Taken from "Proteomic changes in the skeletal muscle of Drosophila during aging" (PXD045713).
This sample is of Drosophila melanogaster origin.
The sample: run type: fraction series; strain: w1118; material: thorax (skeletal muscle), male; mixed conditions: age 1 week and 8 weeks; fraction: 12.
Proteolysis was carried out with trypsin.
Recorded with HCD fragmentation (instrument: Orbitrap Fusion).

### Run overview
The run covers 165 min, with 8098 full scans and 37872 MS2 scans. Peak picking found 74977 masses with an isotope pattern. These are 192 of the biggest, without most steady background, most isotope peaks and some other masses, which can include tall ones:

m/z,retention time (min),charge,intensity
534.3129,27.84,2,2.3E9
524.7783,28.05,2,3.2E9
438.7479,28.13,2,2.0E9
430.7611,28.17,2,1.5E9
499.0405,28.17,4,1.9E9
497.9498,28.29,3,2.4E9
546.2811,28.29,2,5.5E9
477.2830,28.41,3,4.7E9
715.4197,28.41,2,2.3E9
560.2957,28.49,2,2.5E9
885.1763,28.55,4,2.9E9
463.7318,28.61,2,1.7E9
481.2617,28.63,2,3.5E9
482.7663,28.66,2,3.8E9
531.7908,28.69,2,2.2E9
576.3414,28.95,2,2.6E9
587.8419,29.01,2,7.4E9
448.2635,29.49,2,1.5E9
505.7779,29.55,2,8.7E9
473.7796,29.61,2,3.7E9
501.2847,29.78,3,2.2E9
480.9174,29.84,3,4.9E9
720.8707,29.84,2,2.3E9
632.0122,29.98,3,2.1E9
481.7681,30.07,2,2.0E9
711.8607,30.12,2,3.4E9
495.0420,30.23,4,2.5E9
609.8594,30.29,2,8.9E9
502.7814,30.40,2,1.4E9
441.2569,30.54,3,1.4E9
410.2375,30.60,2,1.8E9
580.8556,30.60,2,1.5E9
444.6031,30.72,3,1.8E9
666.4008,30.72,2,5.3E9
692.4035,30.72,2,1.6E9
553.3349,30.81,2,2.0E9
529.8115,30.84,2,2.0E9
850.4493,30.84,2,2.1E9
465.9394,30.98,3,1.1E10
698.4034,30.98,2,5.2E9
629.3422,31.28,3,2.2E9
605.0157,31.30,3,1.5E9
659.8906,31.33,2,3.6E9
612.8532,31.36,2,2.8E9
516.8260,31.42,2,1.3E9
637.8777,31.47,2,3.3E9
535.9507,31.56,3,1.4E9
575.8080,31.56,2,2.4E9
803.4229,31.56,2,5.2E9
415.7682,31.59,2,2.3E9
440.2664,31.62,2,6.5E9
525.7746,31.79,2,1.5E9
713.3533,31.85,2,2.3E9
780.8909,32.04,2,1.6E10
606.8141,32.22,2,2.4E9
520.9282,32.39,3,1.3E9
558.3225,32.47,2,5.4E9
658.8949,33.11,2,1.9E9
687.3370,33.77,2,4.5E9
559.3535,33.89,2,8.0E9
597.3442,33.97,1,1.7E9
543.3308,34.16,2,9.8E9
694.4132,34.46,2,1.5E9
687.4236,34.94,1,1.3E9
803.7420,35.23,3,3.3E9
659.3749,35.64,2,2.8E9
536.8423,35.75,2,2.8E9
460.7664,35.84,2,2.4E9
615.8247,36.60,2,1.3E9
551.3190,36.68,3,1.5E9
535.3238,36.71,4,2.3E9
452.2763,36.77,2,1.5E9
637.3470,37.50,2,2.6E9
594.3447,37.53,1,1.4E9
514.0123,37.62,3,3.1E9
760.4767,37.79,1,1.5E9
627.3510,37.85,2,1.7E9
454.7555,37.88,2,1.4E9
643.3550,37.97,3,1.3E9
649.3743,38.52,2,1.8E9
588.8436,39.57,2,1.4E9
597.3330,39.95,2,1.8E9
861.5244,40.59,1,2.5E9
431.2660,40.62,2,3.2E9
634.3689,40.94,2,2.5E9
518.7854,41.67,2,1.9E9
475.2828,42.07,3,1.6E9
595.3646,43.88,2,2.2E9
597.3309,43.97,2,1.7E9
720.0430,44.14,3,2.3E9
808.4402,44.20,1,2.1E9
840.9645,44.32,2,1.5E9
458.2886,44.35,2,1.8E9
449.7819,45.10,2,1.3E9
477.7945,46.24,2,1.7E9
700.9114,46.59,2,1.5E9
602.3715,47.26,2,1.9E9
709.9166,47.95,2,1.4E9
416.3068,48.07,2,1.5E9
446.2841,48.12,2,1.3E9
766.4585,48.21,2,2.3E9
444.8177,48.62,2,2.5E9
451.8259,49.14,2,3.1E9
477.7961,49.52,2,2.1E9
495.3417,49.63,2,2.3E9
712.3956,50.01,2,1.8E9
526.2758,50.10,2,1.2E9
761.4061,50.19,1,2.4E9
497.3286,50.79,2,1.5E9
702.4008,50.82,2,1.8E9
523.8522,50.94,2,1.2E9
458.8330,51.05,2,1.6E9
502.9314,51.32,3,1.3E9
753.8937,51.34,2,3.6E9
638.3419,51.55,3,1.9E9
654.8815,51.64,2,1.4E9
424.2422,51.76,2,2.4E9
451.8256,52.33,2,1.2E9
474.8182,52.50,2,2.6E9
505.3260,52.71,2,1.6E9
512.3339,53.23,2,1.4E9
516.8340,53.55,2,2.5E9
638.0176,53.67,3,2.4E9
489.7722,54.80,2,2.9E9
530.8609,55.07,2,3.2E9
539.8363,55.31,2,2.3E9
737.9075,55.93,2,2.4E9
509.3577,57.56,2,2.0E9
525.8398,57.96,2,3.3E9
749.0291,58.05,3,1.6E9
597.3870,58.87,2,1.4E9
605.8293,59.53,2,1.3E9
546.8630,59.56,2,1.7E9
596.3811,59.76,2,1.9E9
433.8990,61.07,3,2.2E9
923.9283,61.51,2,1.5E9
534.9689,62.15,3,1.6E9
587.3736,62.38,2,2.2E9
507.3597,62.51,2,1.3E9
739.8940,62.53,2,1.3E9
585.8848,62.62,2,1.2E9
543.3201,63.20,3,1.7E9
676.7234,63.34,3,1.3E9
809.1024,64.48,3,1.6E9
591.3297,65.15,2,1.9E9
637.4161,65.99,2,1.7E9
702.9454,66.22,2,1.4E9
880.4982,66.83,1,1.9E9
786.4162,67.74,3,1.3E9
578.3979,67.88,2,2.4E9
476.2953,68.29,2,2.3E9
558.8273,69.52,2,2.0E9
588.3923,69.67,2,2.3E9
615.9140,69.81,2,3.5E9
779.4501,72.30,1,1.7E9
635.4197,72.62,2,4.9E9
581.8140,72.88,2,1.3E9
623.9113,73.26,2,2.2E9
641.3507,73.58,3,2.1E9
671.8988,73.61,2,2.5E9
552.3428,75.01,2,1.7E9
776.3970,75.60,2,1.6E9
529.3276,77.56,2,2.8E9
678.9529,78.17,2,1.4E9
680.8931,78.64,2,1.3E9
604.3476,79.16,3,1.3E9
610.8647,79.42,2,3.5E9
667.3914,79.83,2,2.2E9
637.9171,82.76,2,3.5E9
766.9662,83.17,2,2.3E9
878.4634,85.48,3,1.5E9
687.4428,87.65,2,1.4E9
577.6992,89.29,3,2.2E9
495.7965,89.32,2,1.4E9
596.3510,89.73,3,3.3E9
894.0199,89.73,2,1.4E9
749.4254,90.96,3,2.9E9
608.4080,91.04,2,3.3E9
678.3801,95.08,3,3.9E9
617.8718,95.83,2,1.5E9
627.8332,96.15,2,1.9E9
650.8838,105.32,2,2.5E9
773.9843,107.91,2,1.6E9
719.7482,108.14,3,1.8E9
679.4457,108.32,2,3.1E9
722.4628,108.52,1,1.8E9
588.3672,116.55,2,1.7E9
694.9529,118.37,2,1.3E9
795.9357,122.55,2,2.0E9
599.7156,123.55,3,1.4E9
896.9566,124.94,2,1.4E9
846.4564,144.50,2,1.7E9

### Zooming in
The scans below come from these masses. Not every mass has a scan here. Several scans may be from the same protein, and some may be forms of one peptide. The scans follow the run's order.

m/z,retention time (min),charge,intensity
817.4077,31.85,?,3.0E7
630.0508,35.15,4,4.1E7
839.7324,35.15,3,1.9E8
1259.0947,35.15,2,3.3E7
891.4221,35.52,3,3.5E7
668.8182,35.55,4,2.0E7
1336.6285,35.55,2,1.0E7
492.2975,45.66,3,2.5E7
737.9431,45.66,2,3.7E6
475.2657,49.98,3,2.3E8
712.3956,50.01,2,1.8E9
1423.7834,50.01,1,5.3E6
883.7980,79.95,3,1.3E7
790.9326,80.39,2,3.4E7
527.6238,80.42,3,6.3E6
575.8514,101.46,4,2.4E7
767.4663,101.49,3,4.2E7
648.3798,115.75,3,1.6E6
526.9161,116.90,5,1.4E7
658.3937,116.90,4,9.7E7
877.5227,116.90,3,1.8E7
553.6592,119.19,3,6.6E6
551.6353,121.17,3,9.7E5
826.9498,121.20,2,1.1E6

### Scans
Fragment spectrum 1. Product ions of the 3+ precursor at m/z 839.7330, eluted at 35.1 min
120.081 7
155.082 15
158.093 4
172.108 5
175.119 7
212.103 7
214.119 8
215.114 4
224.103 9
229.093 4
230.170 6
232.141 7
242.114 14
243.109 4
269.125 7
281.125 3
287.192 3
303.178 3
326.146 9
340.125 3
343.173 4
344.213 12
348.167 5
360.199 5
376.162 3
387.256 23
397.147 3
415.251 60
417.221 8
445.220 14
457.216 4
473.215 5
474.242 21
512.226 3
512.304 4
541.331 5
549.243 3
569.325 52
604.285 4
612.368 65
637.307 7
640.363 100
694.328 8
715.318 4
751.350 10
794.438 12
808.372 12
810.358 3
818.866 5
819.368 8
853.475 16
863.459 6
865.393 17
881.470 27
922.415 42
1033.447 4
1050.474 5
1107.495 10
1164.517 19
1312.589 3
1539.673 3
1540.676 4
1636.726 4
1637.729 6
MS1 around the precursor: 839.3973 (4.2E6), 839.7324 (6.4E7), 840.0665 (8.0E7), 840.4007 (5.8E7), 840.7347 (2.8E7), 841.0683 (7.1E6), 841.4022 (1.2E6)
Proposed sequence: (+229.16)-GGAPGAPGSPGGGGFGGQGGGGGYGGGAGR (99%)
From: Cuticular protein 47Ef, isoform C (Cpr47Ef, A1Z8H7)
Fragment assignments:
m/z 640.363: b6
m/z 612.368: a6
m/z 415.251: b3
m/z 569.325: b5
m/z 922.415: y12
m/z 881.470: b9
m/z 387.256: a3
m/z 474.242: y6
m/z 1164.517: y15
m/z 865.393: y11
m/z 853.475: a9
m/z 155.082: internal PG
m/z 242.114: internal PGS
m/z 808.372: y10
m/z 794.438: b8
m/z 344.213: b2
m/z 751.350: y9
m/z 1107.495: y14
m/z 326.146: internal PGGGG
m/z 224.103: internal PGS-H2O
m/z 417.221: y5
m/z 694.328: y8
m/z 819.368: y21(2+) isotope
m/z 120.081: imm. F
m/z 232.141: y2
m/z 269.125: internal PGGG
m/z 637.307: y7
m/z 175.119: y1
m/z 212.103: internal PGG
m/z 230.170: tag ion
m/z 863.459: b9-H2O
m/z 1637.729: y21 isotope
m/z 541.331: a5
m/z 360.199: y4
m/z 1050.474: y13
m/z 818.866: y21(2+)
m/z 473.215: internal PGGGGF
m/z 457.216: y6-NH3
m/z 215.114: y2-NH3
m/z 229.093: internal GGGG
m/z 243.109: internal GGQ
m/z 1033.447: y13-NH3
m/z 1540.676: y20 isotope
m/z 512.304: b4
m/z 1636.726: y21
m/z 158.093: y1-NH3
m/z 343.173: y4-NH3
m/z 287.192: b1
m/z 810.358: y21-NH3(2+)
m/z 303.178: y3
m/z 1539.673: y20

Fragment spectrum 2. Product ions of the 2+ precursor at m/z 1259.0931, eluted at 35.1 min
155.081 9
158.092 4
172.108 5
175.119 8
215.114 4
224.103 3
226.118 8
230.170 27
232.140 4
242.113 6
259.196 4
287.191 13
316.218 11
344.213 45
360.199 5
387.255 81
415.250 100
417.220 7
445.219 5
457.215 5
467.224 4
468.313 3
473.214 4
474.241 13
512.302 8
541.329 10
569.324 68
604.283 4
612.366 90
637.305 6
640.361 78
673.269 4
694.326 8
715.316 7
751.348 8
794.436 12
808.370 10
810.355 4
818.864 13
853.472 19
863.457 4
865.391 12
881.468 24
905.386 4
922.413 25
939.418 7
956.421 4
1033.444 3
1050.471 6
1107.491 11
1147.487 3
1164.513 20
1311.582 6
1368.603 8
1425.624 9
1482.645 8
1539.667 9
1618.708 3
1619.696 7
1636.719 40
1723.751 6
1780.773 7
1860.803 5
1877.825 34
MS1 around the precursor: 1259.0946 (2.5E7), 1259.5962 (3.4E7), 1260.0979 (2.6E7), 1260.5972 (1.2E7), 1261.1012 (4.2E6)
Same neutral mass as scan 1, at another charge and at about the same time. Shared peaks include scan 1's y11, y12, y13, y14, y15, y20, y21 and y21(2+).
Proposed sequence: (+229.16)-GGAPGAPGSPGGGGFGGQGGGGGYGGGAGR (99%)
From: Cuticular protein 47Ef, isoform C (Cpr47Ef, A1Z8H7)
Fragment assignments:
m/z 415.250: b3
m/z 612.366: a6
m/z 387.255: a3
m/z 640.361: b6
m/z 569.324: b5
m/z 344.213: b2
m/z 1636.719: y21
m/z 1877.825: y24
m/z 230.170: tag ion
m/z 922.413: y12
m/z 881.468: b9
m/z 1164.513: y15
m/z 853.472: a9
m/z 818.864: y21(2+)
m/z 287.191: b1
m/z 474.241: y6
m/z 794.436: b8
m/z 865.391: y11
m/z 1107.491: y14
m/z 316.218: a2
m/z 541.329: a5
m/z 808.370: y10
m/z 1539.667: y20
m/z 155.081: internal PG
m/z 1425.624: y18
m/z 226.118: internal GAP
m/z 751.348: y9
m/z 1482.645: y19
m/z 175.119: y1
m/z 1368.603: y17
m/z 694.326: y8
m/z 512.302: b4
m/z 417.220: y5
m/z 939.418: y24(2+)
m/z 1619.696: y21-NH3
m/z 1780.773: y23
m/z 1311.582: y16
m/z 242.113: internal PGS
m/z 1050.471: y13
m/z 637.305: y7
m/z 1723.751: y22
m/z 360.199: y4
m/z 1860.803: y24-NH3
m/z 457.215: y6-NH3
m/z 259.196: a1
m/z 473.214: internal PGGGGF
m/z 215.114: y2-NH3
m/z 232.140: y2
m/z 905.386: y12-NH3
m/z 863.457: b9-H2O
m/z 158.092: y1-NH3
m/z 467.224: internal PGAPGS
m/z 810.355: y21-NH3(2+)
m/z 1033.444: y13-NH3
m/z 1147.487: y15-NH3
m/z 224.103: internal PGS-H2O

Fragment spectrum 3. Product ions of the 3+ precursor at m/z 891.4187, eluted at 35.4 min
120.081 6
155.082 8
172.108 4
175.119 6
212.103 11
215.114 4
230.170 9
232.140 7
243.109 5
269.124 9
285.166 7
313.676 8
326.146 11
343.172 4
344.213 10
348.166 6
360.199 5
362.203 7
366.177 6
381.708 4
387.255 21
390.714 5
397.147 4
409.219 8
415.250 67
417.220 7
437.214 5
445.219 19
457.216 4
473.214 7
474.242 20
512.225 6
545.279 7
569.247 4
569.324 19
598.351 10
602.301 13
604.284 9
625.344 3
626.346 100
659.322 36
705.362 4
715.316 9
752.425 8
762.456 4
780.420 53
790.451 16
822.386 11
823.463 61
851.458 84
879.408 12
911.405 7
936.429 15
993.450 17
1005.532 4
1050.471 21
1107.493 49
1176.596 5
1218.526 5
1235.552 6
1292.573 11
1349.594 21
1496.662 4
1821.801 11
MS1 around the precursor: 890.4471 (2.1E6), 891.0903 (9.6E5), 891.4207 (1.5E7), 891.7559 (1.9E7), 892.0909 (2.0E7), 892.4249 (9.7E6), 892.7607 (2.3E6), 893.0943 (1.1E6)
Proposed sequence: (+229.16)-GGAPGGPGAPGGGGFGGQGGGGGYGGAGGGAGR (99%)
From: Cuticular protein 47Ef, isoform C (Cpr47Ef, A1Z8H7)
Fragment assignments:
m/z 626.346: b6
m/z 851.458: b9
m/z 415.250: b3
m/z 823.463: a9
m/z 780.420: b8
m/z 1107.493: y15
m/z 659.322: y9
m/z 1050.471: y14
m/z 1349.594: y18
m/z 387.255: a3
m/z 474.242: y6
m/z 569.324: b5
m/z 993.450: y13
m/z 936.429: y12
m/z 602.301: y8
m/z 879.408: y11
m/z 326.146: internal PGGGG
m/z 212.103: internal PGG
m/z 1821.801: y24
m/z 822.386: y10
m/z 1292.573: y17
m/z 344.213: b2
m/z 598.351: a6
m/z 230.170: tag ion
m/z 269.124: internal GGPG
m/z 155.082: internal PG
m/z 752.425: a8
m/z 545.279: y7
m/z 417.220: y5
m/z 473.214: internal PGGGGF
m/z 232.140: y2
m/z 911.405: y24(2+)
m/z 285.166: y3-H2O
m/z 175.119: y1
m/z 1235.552: y16
m/z 120.081: imm. F
m/z 366.177: internal PGGPG
m/z 360.199: y4
m/z 1176.596: b14
m/z 1218.526: y16-NH3
m/z 437.214: internal PGGPGA
m/z 243.109: internal GGQ
m/z 457.216: y6-NH3
m/z 1005.532: b11
m/z 215.114: y2-NH3
m/z 1496.662: y19
m/z 343.172: y4-NH3

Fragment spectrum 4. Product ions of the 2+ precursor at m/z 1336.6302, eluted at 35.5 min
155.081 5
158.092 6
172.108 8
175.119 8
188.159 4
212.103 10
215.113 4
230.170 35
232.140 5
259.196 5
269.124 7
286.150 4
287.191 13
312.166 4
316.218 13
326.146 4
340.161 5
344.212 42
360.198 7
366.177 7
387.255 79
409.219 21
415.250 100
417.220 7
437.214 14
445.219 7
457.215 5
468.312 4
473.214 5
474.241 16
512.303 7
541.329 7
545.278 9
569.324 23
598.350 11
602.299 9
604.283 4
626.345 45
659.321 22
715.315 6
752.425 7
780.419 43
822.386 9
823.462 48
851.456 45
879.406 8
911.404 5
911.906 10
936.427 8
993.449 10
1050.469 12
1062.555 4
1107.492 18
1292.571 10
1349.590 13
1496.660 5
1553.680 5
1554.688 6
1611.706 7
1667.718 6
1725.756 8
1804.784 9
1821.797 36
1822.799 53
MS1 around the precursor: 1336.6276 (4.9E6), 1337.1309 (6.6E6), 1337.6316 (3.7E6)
Same neutral mass as scan 3, at another charge and at about the same time. Shared peaks include that scan's y13, y14, y15, y17, y18, y19, y24 and y24(2+).
Proposed sequence: (+229.16)-GGAPGGPGAPGGGGFGGQGGGGGYGGAGGGAGR (99%)
From: Cuticular protein 47Ef, isoform C (Cpr47Ef, A1Z8H7)
Fragment assignments:
m/z 415.250: b3
m/z 387.255: a3
m/z 1822.799: y24 isotope
m/z 823.462: a9
m/z 851.456: b9
m/z 626.345: b6
m/z 780.419: b8
m/z 344.212: b2
m/z 1821.797: y24
m/z 230.170: tag ion
m/z 569.324: b5
m/z 659.321: y9
m/z 1107.492: y15
m/z 474.241: y6
m/z 437.214: internal PGGPGA
m/z 1349.590: y18
m/z 287.191: b1
m/z 316.218: a2
m/z 1050.469: y14
m/z 598.350: a6
m/z 993.449: y13
m/z 212.103: internal PGG
m/z 911.906: y24(2+) isotope
m/z 1292.571: y17
m/z 1804.784: y24-NH3
m/z 822.386: y10
m/z 545.278: y7
m/z 602.299: y8
m/z 936.427: y12
m/z 879.406: y11
m/z 175.119: y1
m/z 366.177: internal PGGPG
m/z 512.303: b4
m/z 360.198: y4
m/z 752.425: a8
m/z 541.329: a5
m/z 417.220: y5
m/z 269.124: internal GGPG
m/z 1554.688: y20 isotope
m/z 1667.718: y22
m/z 158.092: y1-NH3
m/z 232.140: y2
m/z 473.214: internal PGGGGF
m/z 457.215: y6-NH3
m/z 911.404: y24(2+)
m/z 1496.660: y19
m/z 1553.680: y20
m/z 259.196: a1
m/z 155.081: internal PG
m/z 286.150: y3-NH3
m/z 215.113: y2-NH3
m/z 1062.555: b12
m/z 326.146: internal PGGGG

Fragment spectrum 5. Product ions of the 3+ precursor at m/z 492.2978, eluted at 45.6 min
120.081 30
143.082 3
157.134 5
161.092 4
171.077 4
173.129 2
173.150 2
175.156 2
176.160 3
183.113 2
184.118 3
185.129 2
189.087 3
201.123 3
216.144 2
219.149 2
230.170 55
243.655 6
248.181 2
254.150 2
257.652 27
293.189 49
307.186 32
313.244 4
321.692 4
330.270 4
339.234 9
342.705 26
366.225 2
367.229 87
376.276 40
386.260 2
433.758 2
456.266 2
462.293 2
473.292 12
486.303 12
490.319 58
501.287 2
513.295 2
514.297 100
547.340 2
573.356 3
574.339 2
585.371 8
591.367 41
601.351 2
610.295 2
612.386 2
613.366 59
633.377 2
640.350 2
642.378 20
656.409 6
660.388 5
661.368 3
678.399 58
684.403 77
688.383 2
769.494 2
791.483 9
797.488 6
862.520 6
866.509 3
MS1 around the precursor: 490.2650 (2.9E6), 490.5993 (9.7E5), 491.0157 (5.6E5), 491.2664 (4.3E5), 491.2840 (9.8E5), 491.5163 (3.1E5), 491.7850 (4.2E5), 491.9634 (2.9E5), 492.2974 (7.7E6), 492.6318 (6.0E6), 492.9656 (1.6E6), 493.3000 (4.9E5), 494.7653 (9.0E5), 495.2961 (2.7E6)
Proposed sequence: (+229.16)-HFVALSTNK(+229.16) (99%)
From: Glucose-6-phosphate isomerase (Pgi, P52029)
Fragment assignments:
m/z 514.297: b2
m/z 367.229: b1
m/z 684.403: b4
m/z 613.366: b3
m/z 490.319: y2
m/z 678.399: y4
m/z 230.170: tag ion
m/z 591.367: y3
m/z 376.276: y1
m/z 307.186: b3(2+)
m/z 120.081: imm. F
m/z 257.652: b2(2+)
m/z 342.705: b4(2+)
m/z 473.292: y2-NH3
m/z 791.483: y5
m/z 339.234: a1
m/z 585.371: a3
m/z 862.520: y6
m/z 656.409: a4
m/z 797.488: b5
m/z 157.134: internal AL-CO
m/z 660.388: y4-H2O
m/z 161.092: internal ST-CO
m/z 171.077: internal ST-H2O
m/z 866.509: b6-H2O
m/z 184.118: b1(2+)
m/z 661.368: y4-NH3
m/z 573.356: y3-H2O
m/z 189.087: internal ST
m/z 201.123: internal LS
m/z 574.339: y3-NH3
m/z 769.494: a5
m/z 433.758: b6-H2O(2+)
m/z 185.129: internal AL
m/z 183.113: internal LS-H2O
m/z 173.129: internal LS-CO

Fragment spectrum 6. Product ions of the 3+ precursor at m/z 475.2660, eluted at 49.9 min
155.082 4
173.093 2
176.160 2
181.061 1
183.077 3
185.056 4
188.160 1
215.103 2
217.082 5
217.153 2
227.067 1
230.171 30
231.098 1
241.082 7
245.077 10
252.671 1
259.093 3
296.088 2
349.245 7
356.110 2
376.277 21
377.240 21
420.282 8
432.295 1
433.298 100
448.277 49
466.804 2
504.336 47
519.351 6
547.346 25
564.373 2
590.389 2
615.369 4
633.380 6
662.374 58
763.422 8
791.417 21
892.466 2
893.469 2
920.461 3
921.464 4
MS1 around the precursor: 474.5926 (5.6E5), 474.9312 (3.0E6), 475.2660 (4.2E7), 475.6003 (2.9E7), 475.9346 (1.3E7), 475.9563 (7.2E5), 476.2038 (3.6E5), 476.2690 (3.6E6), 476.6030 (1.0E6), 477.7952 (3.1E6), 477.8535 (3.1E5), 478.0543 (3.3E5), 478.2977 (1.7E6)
Proposed sequence: (+229.16)-FAVDEEAGK(+229.16) (99%)
From: Glycogen [starch] synthase (Glys, Q9VFC8)
Fragment assignments:
m/z 433.298: y2
m/z 662.374: b4
m/z 448.277: b2
m/z 504.336: y3
m/z 230.171: tag ion
m/z 547.346: b3
m/z 377.240: b1
m/z 791.417: b5
m/z 376.277: y1
m/z 245.077: internal DE
m/z 420.282: a2
m/z 763.422: a5
m/z 241.082: internal EE-H2O
m/z 349.245: a1
m/z 633.380: y4
m/z 519.351: a3
m/z 217.082: internal DE-CO
m/z 615.369: y4-H2O
m/z 920.461: b6
m/z 259.093: internal EE
m/z 217.153: y2(2+)
m/z 893.469: a6 isotope
m/z 892.466: a6
m/z 215.103: internal VD
m/z 231.098: internal EE-CO
m/z 252.671: y3(2+)
m/z 227.067: internal DE-H2O

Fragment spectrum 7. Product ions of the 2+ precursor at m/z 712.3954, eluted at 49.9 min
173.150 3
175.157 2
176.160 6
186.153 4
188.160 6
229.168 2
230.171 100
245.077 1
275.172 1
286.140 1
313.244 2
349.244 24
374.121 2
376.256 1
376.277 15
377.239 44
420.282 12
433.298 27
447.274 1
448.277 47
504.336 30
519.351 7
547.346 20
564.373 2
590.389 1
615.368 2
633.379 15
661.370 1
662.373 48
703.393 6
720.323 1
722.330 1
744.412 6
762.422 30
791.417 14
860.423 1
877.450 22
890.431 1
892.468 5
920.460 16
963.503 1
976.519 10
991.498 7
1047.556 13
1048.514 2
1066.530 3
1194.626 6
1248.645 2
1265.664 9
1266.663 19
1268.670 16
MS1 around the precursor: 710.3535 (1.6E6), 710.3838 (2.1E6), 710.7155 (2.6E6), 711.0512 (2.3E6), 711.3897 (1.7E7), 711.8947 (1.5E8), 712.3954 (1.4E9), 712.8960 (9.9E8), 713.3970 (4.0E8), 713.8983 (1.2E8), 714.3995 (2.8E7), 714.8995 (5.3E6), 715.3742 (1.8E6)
The same neutral mass as scan 6, in a different charge state and at about the same time. Shared peaks include scan 6's b3, b4, b5, b6, y1, y2, y3 and y4.
Proposed sequence: (+229.16)-FAVDEEAGK(+229.16) (99%)
From: Glycogen [starch] synthase (Glys, Q9VFC8)
Fragment assignments:
m/z 230.171: tag ion
m/z 662.373: b4
m/z 448.277: b2
m/z 377.239: b1
m/z 762.422: y5
m/z 504.336: y3
m/z 433.298: y2
m/z 349.244: a1
m/z 877.450: y6
m/z 547.346: b3
m/z 920.460: b6
m/z 633.379: y4
m/z 376.277: y1
m/z 791.417: b5
m/z 1047.556: y8
m/z 420.282: a2
m/z 976.519: y7
m/z 519.351: a3
m/z 991.498: b7
m/z 744.412: y5-H2O
m/z 703.393: precursor-H2O(2+)
m/z 892.468: a6
m/z 615.368: y4-H2O
m/z 1048.514: b8
m/z 374.121: internal DEE
m/z 245.077: internal DE
m/z 860.423: y6-NH3
m/z 963.503: a7
m/z 286.140: internal AVD

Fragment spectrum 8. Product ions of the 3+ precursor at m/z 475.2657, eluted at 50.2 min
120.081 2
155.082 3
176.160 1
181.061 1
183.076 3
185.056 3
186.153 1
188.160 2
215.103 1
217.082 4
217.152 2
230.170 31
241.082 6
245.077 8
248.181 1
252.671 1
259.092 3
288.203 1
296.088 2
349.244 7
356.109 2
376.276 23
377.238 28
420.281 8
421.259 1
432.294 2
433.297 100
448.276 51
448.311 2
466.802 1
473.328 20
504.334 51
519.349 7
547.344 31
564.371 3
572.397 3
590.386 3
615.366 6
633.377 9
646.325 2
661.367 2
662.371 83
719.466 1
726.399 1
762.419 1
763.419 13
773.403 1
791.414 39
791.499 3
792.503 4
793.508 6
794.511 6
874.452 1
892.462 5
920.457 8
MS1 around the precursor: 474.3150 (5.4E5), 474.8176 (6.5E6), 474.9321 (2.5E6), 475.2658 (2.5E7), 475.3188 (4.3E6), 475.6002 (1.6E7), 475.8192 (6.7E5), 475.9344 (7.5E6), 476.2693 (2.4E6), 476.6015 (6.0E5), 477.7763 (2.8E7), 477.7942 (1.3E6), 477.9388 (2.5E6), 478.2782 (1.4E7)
Same precursor as scan 6 and at about the same time. Recurring here: scan 6's b5, b6, y1, y2, y2(2+), y3, y3(2+) and y4.
Proposed sequence: (+229.16)-FAVDEEAGK(+229.16) (99%)
From: Glycogen [starch] synthase (Glys, Q9VFC8)
Fragment assignments:
m/z 433.297: y2
m/z 662.371: b4
m/z 504.334: y3
m/z 448.276: b2
m/z 791.414: b5
m/z 230.170: tag ion
m/z 547.344: b3
m/z 377.238: b1
m/z 376.276: y1
m/z 763.419: a5
m/z 633.377: y4
m/z 920.457: b6
m/z 245.077: internal DE
m/z 420.281: a2
m/z 349.244: a1
m/z 519.349: a3
m/z 615.366: y4-H2O
m/z 241.082: internal EE-H2O
m/z 892.462: a6
m/z 217.082: internal DE-CO
m/z 259.092: internal EE
m/z 217.152: y2(2+)
m/z 120.081: imm. F
m/z 762.419: y5
m/z 215.103: internal VD
m/z 252.671: y3(2+)
m/z 773.403: b5-H2O

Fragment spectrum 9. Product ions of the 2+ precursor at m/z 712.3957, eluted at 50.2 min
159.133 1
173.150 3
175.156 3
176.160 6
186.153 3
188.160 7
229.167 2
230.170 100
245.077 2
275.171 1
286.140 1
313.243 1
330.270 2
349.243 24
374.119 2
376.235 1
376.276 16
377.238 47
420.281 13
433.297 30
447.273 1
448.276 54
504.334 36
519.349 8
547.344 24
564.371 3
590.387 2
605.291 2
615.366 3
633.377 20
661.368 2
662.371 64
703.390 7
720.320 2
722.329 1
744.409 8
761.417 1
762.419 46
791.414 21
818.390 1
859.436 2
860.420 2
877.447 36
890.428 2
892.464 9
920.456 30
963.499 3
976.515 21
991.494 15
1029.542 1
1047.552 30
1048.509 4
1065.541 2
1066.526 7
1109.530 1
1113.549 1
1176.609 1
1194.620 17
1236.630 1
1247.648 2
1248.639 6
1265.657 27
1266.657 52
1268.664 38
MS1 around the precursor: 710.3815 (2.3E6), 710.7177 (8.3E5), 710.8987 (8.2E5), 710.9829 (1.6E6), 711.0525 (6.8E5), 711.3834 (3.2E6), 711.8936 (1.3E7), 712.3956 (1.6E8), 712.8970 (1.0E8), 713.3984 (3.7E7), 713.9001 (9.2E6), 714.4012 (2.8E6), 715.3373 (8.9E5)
Same precursor as scan 7 and at about the same time. Recurring here: that scan's y1, y2, y3, y4, y5, y6, y7 and y8.
Proposed sequence: (+229.16)-FAVDEEAGK(+229.16) (99%)
From: Glycogen [starch] synthase (Glys, Q9VFC8)
Fragment assignments:
m/z 230.170: tag ion
m/z 662.371: b4
m/z 448.276: b2
m/z 377.238: b1
m/z 762.419: y5
m/z 504.334: y3
m/z 877.447: y6
m/z 433.297: y2
m/z 1047.552: y8
m/z 920.456: b6
m/z 547.344: b3
m/z 349.243: a1
m/z 976.515: y7
m/z 791.414: b5
m/z 633.377: y4
m/z 376.276: y1
m/z 991.494: b7
m/z 420.281: a2
m/z 892.464: a6
m/z 744.409: y5-H2O
m/z 519.349: a3
m/z 703.390: precursor-H2O(2+)
m/z 1048.509: b8
m/z 615.366: y4-H2O
m/z 963.499: a7
m/z 860.420: y6-NH3
m/z 245.077: internal DE
m/z 859.436: y6-H2O
m/z 374.119: internal DEE
m/z 1029.542: y8-H2O
m/z 286.140: internal AVD

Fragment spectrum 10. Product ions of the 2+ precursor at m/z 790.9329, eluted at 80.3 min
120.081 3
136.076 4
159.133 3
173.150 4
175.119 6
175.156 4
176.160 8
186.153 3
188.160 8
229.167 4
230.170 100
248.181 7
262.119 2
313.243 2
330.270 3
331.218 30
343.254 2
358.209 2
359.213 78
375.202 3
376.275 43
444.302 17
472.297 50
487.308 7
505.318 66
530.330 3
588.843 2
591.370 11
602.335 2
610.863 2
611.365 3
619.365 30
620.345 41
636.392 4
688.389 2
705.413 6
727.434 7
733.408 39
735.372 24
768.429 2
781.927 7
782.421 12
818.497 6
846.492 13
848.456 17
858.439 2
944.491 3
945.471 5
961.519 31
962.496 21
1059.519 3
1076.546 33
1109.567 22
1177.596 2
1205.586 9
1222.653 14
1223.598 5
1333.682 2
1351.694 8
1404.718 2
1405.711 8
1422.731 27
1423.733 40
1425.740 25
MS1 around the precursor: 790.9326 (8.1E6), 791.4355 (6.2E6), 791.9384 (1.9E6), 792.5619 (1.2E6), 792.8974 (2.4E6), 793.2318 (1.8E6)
Proposed sequence: (+229.16)-ELFNLDDEK(+229.16) (99%)
From: Serine hydroxymethyltransferase (Shmt, Q9W457)
Fragment assignments:
m/z 230.170: tag ion
m/z 359.213: b1
m/z 505.318: y2
m/z 472.297: b2
m/z 376.275: y1
m/z 620.345: y3
m/z 733.408: b4
m/z 1076.546: b7
m/z 961.519: b6
m/z 619.365: b3
m/z 331.218: a1
m/z 735.372: y4
m/z 1109.567: y7
m/z 962.496: y6
m/z 444.302: a2
m/z 848.456: y5
m/z 1222.653: y8
m/z 846.492: b5
m/z 782.421: precursor-NH3(2+)
m/z 591.370: a3
m/z 1205.586: b8
m/z 781.927: precursor-H2O(2+)
m/z 487.308: y2-H2O
m/z 818.497: a5
m/z 705.413: a4
m/z 945.471: y6-NH3
m/z 1059.519: b7-NH3
m/z 120.081: imm. F
m/z 375.202: internal LFN
m/z 944.491: b6-NH3
m/z 602.335: y3-H2O
m/z 262.119: internal FN
m/z 1177.596: a8

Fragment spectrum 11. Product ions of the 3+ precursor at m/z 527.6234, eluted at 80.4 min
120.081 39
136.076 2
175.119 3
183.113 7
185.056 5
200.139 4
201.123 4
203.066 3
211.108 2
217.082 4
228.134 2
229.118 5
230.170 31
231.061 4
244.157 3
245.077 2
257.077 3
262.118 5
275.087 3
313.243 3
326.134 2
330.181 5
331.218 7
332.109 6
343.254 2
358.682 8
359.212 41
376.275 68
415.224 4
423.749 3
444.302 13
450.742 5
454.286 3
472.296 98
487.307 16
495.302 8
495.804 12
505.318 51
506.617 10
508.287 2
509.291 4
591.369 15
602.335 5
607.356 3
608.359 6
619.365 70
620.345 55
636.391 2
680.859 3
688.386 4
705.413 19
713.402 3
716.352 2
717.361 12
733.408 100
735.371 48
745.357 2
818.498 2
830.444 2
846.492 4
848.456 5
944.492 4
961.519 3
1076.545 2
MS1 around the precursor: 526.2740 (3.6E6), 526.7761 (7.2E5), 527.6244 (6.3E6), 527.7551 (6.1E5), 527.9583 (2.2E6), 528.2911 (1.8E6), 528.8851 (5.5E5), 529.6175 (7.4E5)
The same neutral mass as scan 10, in a different charge state and at about the same time. The peaks in common include that scan's b5, b6, b7, y1, y2, y3, y4 and y5.
Proposed sequence: (+229.16)-ELFNLDDEK(+229.16) (99%)
From: Serine hydroxymethyltransferase (Shmt, Q9W457)
Fragment assignments:
m/z 733.408: b4
m/z 472.296: b2
m/z 619.365: b3
m/z 376.275: y1
m/z 620.345: y3
m/z 505.318: y2
m/z 735.371: y4
m/z 359.212: b1
m/z 120.081: imm. F
m/z 230.170: tag ion
m/z 705.413: a4
m/z 487.307: y2-H2O
m/z 591.369: a3
m/z 444.302: a2
m/z 717.361: y4-H2O
m/z 331.218: a1
m/z 602.335: y3-H2O
m/z 848.456: y5
m/z 262.118: internal FN
m/z 229.118: internal LD
m/z 200.139: internal NL-CO
m/z 217.082: internal DE-CO
m/z 231.061: internal DD
m/z 846.492: b5
m/z 201.123: internal LD-CO
m/z 944.492: b6-NH3
m/z 244.157: y2-H2O(2+)
m/z 961.519: b6
m/z 454.286: b2-H2O
m/z 203.066: internal DD-CO
m/z 228.134: internal NL
m/z 245.077: internal DE
m/z 818.498: a5
m/z 1076.545: b7
m/z 830.444: y5-H2O

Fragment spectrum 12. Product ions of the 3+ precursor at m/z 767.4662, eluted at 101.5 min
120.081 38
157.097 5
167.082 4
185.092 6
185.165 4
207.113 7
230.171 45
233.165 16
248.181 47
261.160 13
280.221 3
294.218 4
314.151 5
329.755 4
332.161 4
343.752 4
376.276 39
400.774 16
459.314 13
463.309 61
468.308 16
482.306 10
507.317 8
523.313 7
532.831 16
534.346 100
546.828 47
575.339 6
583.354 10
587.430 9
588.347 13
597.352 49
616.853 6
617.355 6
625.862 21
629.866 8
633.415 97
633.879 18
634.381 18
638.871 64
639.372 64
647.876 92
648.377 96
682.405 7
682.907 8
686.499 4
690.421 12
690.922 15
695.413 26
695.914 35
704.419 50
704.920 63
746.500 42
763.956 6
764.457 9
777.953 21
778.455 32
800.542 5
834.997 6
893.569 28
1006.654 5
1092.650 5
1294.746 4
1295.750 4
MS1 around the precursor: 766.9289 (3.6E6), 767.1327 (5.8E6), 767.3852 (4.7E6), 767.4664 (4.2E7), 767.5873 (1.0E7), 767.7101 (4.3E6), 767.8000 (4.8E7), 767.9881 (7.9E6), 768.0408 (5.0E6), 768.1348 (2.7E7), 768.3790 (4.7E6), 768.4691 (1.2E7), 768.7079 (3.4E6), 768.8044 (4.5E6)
Proposed sequence: (+229.16)-K(+229.16)VNYETTLFIVASK(+229.16) (99%)
From: Glucose-6-phosphate isomerase (Pgi, P52029)
Fragment assignments:
m/z 534.346: y3
m/z 633.415: y4
m/z 648.377: b7(2+) isotope
m/z 647.876: b7(2+)
m/z 638.871: b7-H2O(2+)
m/z 639.372: b7-H2O(2+) isotope
m/z 704.920: b8(2+) isotope
m/z 463.309: y2
m/z 704.419: b8(2+)
m/z 597.352: b6(2+)
m/z 546.828: b5(2+)
m/z 230.171: tag ion
m/z 746.500: y5
m/z 376.276: y1
m/z 120.081: imm. F
m/z 695.914: b8-H2O(2+) isotope
m/z 778.455: b9(2+) isotope
m/z 893.569: y6
m/z 695.413: b8-H2O(2+)
m/z 777.953: b9(2+)
m/z 233.165: internal LF-CO
m/z 400.774: b3(2+)
m/z 588.347: b6-H2O(2+)
m/z 261.160: internal LF
m/z 482.306: b4(2+)
m/z 587.430: b1
m/z 800.542: b3
m/z 1092.650: b5
m/z 1006.654: y7
m/z 686.499: b2
m/z 343.752: b2(2+)
m/z 1295.750: b7 isotope
m/z 294.218: b1(2+)
m/z 1294.746: b7

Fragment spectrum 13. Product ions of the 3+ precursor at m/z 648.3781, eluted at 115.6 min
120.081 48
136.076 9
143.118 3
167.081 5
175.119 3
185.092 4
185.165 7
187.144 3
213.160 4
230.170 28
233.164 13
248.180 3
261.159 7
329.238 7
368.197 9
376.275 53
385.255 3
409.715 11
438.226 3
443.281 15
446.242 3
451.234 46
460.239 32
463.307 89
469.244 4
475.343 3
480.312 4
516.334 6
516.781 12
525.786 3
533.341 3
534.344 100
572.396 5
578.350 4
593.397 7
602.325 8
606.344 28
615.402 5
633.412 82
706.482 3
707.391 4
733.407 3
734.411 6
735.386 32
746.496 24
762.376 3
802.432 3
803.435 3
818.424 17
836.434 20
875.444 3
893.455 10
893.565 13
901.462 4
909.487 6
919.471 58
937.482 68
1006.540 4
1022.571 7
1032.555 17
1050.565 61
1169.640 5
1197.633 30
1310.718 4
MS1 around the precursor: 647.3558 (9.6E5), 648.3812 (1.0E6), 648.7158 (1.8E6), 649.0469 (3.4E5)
Relative to scan 12, the neutral mass is about 357.26 Da lighter. Shared peaks include scan 12's y1, y2, y3, y4, y5 and y6. Shifted by that mass: scan 12's b2 to 329.238 (b1 here), b3 to 443.281 (b2 here), b5 to 735.386 (b4 here), b7 to 937.482 (b6 here).
Proposed sequence: (+229.16)-VNYETTLFIVASK(+229.16) (99%)
From: Glucose-6-phosphate isomerase (Pgi, P52029)
Fragment assignments:
m/z 534.344: y3
m/z 463.307: y2
m/z 633.412: y4
m/z 937.482: b6
m/z 1050.565: b7
m/z 919.471: b6-H2O
m/z 376.275: y1
m/z 120.081: imm. F
m/z 735.386: b4
m/z 1197.633: b8
m/z 230.170: tag ion
m/z 606.344: b3
m/z 746.496: y5
m/z 836.434: b5
m/z 818.424: b5-H2O
m/z 1032.555: b7-H2O
m/z 443.281: b2
m/z 233.164: internal LF-CO
m/z 893.565: y6
m/z 136.076: imm. Y
m/z 1022.571: a7
m/z 261.159: internal LF
m/z 185.165: internal IV-CO
m/z 329.238: b1
m/z 909.487: a6
m/z 516.334: y3-H2O
m/z 1169.640: a8
m/z 615.402: y4-H2O
m/z 578.350: a3
m/z 213.160: internal IV
m/z 707.391: a4
m/z 1310.718: b9

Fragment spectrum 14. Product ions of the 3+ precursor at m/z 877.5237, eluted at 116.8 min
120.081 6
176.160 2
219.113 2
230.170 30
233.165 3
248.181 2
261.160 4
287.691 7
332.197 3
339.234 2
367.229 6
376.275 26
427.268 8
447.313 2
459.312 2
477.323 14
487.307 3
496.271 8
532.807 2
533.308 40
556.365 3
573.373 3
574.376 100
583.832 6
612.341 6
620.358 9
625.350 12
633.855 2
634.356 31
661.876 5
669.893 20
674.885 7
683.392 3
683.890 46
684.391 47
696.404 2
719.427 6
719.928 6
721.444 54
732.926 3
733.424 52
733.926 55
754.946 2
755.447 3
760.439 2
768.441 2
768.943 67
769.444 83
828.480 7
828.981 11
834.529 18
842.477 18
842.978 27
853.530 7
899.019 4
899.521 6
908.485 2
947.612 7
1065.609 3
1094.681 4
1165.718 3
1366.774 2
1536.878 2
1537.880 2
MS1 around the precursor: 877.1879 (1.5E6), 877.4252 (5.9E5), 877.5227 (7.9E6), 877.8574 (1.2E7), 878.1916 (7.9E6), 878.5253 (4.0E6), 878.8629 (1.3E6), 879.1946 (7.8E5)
Proposed sequence: (+229.16)-HEK(+229.16)PDTTVVAFLIFPTK(+229.16) (99%)
From: Glycogen [starch] synthase (Glys, Q9VFC8)
Fragment assignments:
m/z 574.376: y3
m/z 769.444: b10(2+) isotope
m/z 768.943: b10(2+)
m/z 733.926: b9(2+) isotope
m/z 721.444: y4
m/z 733.424: b9(2+)
m/z 684.391: b8(2+) isotope
m/z 683.890: b8(2+)
m/z 533.308: b5(2+)
m/z 634.356: b7(2+)
m/z 230.170: tag ion
m/z 842.978: b11(2+) isotope
m/z 376.275: y1
m/z 842.477: b11(2+)
m/z 834.529: y5
m/z 477.323: y2
m/z 625.350: b7-H2O(2+)
m/z 496.271: b2
m/z 427.268: b3(2+)
m/z 674.885: b8-H2O(2+)
m/z 947.612: y6
m/z 287.691: y3(2+)
m/z 853.530: b3
m/z 120.081: imm. F
m/z 899.521: b12(2+) isotope
m/z 583.832: b6(2+)
m/z 367.229: b1
m/z 1094.681: y7
m/z 899.019: b12(2+)
m/z 261.160: internal FL
m/z 487.307: internal EK(+229.16)
m/z 332.197: internal AFL
m/z 1165.718: y8
m/z 233.165: internal FL-CO
m/z 556.365: y3-H2O
m/z 1065.609: b5
m/z 755.447: y16(3+)
m/z 219.113: internal AF
m/z 459.312: y2-H2O
m/z 1537.880: b10 isotope
m/z 1366.774: b8
m/z 1536.878: b10
m/z 339.234: a1

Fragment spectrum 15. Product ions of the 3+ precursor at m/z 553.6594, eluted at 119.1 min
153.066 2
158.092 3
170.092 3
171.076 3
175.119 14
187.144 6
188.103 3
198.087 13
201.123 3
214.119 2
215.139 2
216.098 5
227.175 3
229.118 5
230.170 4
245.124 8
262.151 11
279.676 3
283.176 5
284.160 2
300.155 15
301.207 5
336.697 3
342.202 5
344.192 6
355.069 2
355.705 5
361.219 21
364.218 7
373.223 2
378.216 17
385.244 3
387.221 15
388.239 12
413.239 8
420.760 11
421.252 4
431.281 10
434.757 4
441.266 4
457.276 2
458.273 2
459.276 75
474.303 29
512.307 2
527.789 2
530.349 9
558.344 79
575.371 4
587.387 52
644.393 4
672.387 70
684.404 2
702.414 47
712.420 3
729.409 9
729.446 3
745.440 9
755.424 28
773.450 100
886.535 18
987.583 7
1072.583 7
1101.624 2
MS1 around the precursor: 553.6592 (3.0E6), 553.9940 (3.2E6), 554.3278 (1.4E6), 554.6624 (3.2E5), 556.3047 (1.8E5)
Proposed sequence: (+229.16)-ASAVNTLADLLVSR (99%)
From: Delta-1-pyrroline-5-carboxylate synthase (P5CS, Q9VNW6)
Fragment assignments:
m/z 558.344: b4
m/z 459.276: b3
m/z 672.387: b5
m/z 587.387: y5
m/z 702.414: y6
m/z 474.303: y4
m/z 755.424: b6-H2O
m/z 361.219: y3
m/z 300.155: internal LAD
m/z 175.119: y1
m/z 198.087: internal NT-H2O
m/z 388.239: b2
m/z 262.151: y2
m/z 431.281: a3
m/z 530.349: a4
m/z 245.124: y2-NH3
m/z 413.239: internal LADL
m/z 1072.583: b9
m/z 987.583: y9
m/z 344.192: y3-NH3
m/z 187.144: internal TL-CO
m/z 342.202: internal DLL
m/z 216.098: internal NT
m/z 301.207: b1
m/z 229.118: internal DL
m/z 441.266: b3-H2O
m/z 644.393: a5
m/z 230.170: tag ion
m/z 227.175: internal LL
m/z 158.092: y1-NH3
m/z 201.123: internal DL-CO
m/z 188.103: internal NT-CO
m/z 1101.624: y10
m/z 214.119: internal VN
m/z 215.139: internal TL
m/z 684.404: y6-H2O
m/z 457.276: y4-NH3

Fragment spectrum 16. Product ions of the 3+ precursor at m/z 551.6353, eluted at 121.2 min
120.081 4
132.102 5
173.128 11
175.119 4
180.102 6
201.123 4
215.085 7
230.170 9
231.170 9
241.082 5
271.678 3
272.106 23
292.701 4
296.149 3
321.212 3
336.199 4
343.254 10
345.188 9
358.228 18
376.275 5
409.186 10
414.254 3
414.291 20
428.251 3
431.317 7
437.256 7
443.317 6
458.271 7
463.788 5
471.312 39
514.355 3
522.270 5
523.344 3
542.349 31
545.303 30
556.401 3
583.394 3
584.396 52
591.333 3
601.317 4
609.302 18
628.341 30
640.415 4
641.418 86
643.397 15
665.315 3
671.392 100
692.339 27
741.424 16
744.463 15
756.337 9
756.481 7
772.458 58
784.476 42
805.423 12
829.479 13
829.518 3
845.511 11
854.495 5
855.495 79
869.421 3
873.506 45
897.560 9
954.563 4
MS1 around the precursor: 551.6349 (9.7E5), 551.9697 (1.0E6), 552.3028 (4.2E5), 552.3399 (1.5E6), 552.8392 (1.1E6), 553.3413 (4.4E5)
Proposed sequence: (+229.16)-LAQELLM(+15.99)SLSM(+15.99)R (99%)
From: Delta-1-pyrroline-5-carboxylate synthase (P5CS, Q9VNW6)
Fragment assignments:
m/z 671.392: b4
m/z 784.476: b5
m/z 542.349: b3
m/z 545.303: y5-CH4SO
m/z 692.339: y6-CH4SO
m/z 414.291: b2
m/z 609.302: y5
m/z 643.397: a4
m/z 805.423: y7-CH4SO
m/z 343.254: b1
m/z 409.186: y3
m/z 756.337: y6
m/z 230.170: tag ion
m/z 345.188: y3-CH4SO
m/z 897.560: b6
m/z 458.271: y4-CH4SO
m/z 756.481: a5
m/z 522.270: y4
m/z 175.119: y1
m/z 869.421: y7
m/z 514.355: a3
m/z 296.149: y5-H2O(2+)

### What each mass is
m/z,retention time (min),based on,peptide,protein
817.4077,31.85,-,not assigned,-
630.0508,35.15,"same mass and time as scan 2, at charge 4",(+229.16)-GGAPGAPGSPGGGGFGGQGGGGGYGGGAGR,Cpr47Ef
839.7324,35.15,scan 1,(+229.16)-GGAPGAPGSPGGGGFGGQGGGGGYGGGAGR,Cpr47Ef
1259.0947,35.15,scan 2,(+229.16)-GGAPGAPGSPGGGGFGGQGGGGGYGGGAGR,Cpr47Ef
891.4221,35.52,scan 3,(+229.16)-GGAPGGPGAPGGGGFGGQGGGGGYGGAGGGAGR,Cpr47Ef
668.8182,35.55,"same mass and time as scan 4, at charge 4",(+229.16)-GGAPGGPGAPGGGGFGGQGGGGGYGGAGGGAGR,Cpr47Ef
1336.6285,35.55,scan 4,(+229.16)-GGAPGGPGAPGGGGFGGQGGGGGYGGAGGGAGR,Cpr47Ef
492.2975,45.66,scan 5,(+229.16)-HFVALSTNK(+229.16),Pgi
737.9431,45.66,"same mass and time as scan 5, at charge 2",(+229.16)-HFVALSTNK(+229.16),Pgi
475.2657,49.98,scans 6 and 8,(+229.16)-FAVDEEAGK(+229.16),Glys
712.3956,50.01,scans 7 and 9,(+229.16)-FAVDEEAGK(+229.16),Glys
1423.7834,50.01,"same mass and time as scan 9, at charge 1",(+229.16)-FAVDEEAGK(+229.16),Glys
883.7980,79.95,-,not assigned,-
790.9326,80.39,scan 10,(+229.16)-ELFNLDDEK(+229.16),Shmt
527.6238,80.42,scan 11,(+229.16)-ELFNLDDEK(+229.16),Shmt
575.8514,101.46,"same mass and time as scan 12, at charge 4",(+229.16)-K(+229.16)VNYETTLFIVASK(+229.16),Pgi
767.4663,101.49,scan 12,(+229.16)-K(+229.16)VNYETTLFIVASK(+229.16),Pgi
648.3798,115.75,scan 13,(+229.16)-VNYETTLFIVASK(+229.16),Pgi
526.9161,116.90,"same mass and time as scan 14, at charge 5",(+229.16)-HEK(+229.16)PDTTVVAFLIFPTK(+229.16),Glys
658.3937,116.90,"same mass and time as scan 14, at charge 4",(+229.16)-HEK(+229.16)PDTTVVAFLIFPTK(+229.16),Glys
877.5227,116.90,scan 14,(+229.16)-HEK(+229.16)PDTTVVAFLIFPTK(+229.16),Glys
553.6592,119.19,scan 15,(+229.16)-ASAVNTLADLLVSR,P5CS
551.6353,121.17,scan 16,(+229.16)-LAQELLM(+15.99)SLSM(+15.99)R,P5CS
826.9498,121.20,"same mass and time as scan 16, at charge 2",(+229.16)-LAQELLM(+15.99)SLSM(+15.99)R,P5CS

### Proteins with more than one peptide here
- Scans 1, 2, 3 and 4: 2 peptides of Cuticular protein 47Ef, isoform C (Cpr47Ef, A1Z8H7). These scans cover residues 294-326 and 458-487 of its 612 residues.
- Scans 5, 12 and 13: 3 peptides of Glucose-6-phosphate isomerase (Pgi, P52029). These scans cover residues 202-215 and 246-254 of its 558 residues.
- Scans 6, 7, 8, 9 and 14: 2 peptides of Glycogen [starch] synthase (Glys, Q9VFC8). These scans cover residues 258-266 and 386-402 of its 709 residues.
- Scans 15 and 16: 2 peptides of Delta-1-pyrroline-5-carboxylate synthase (P5CS, Q9VNW6). These scans cover residues 113-124 and 371-384 of its 776 residues.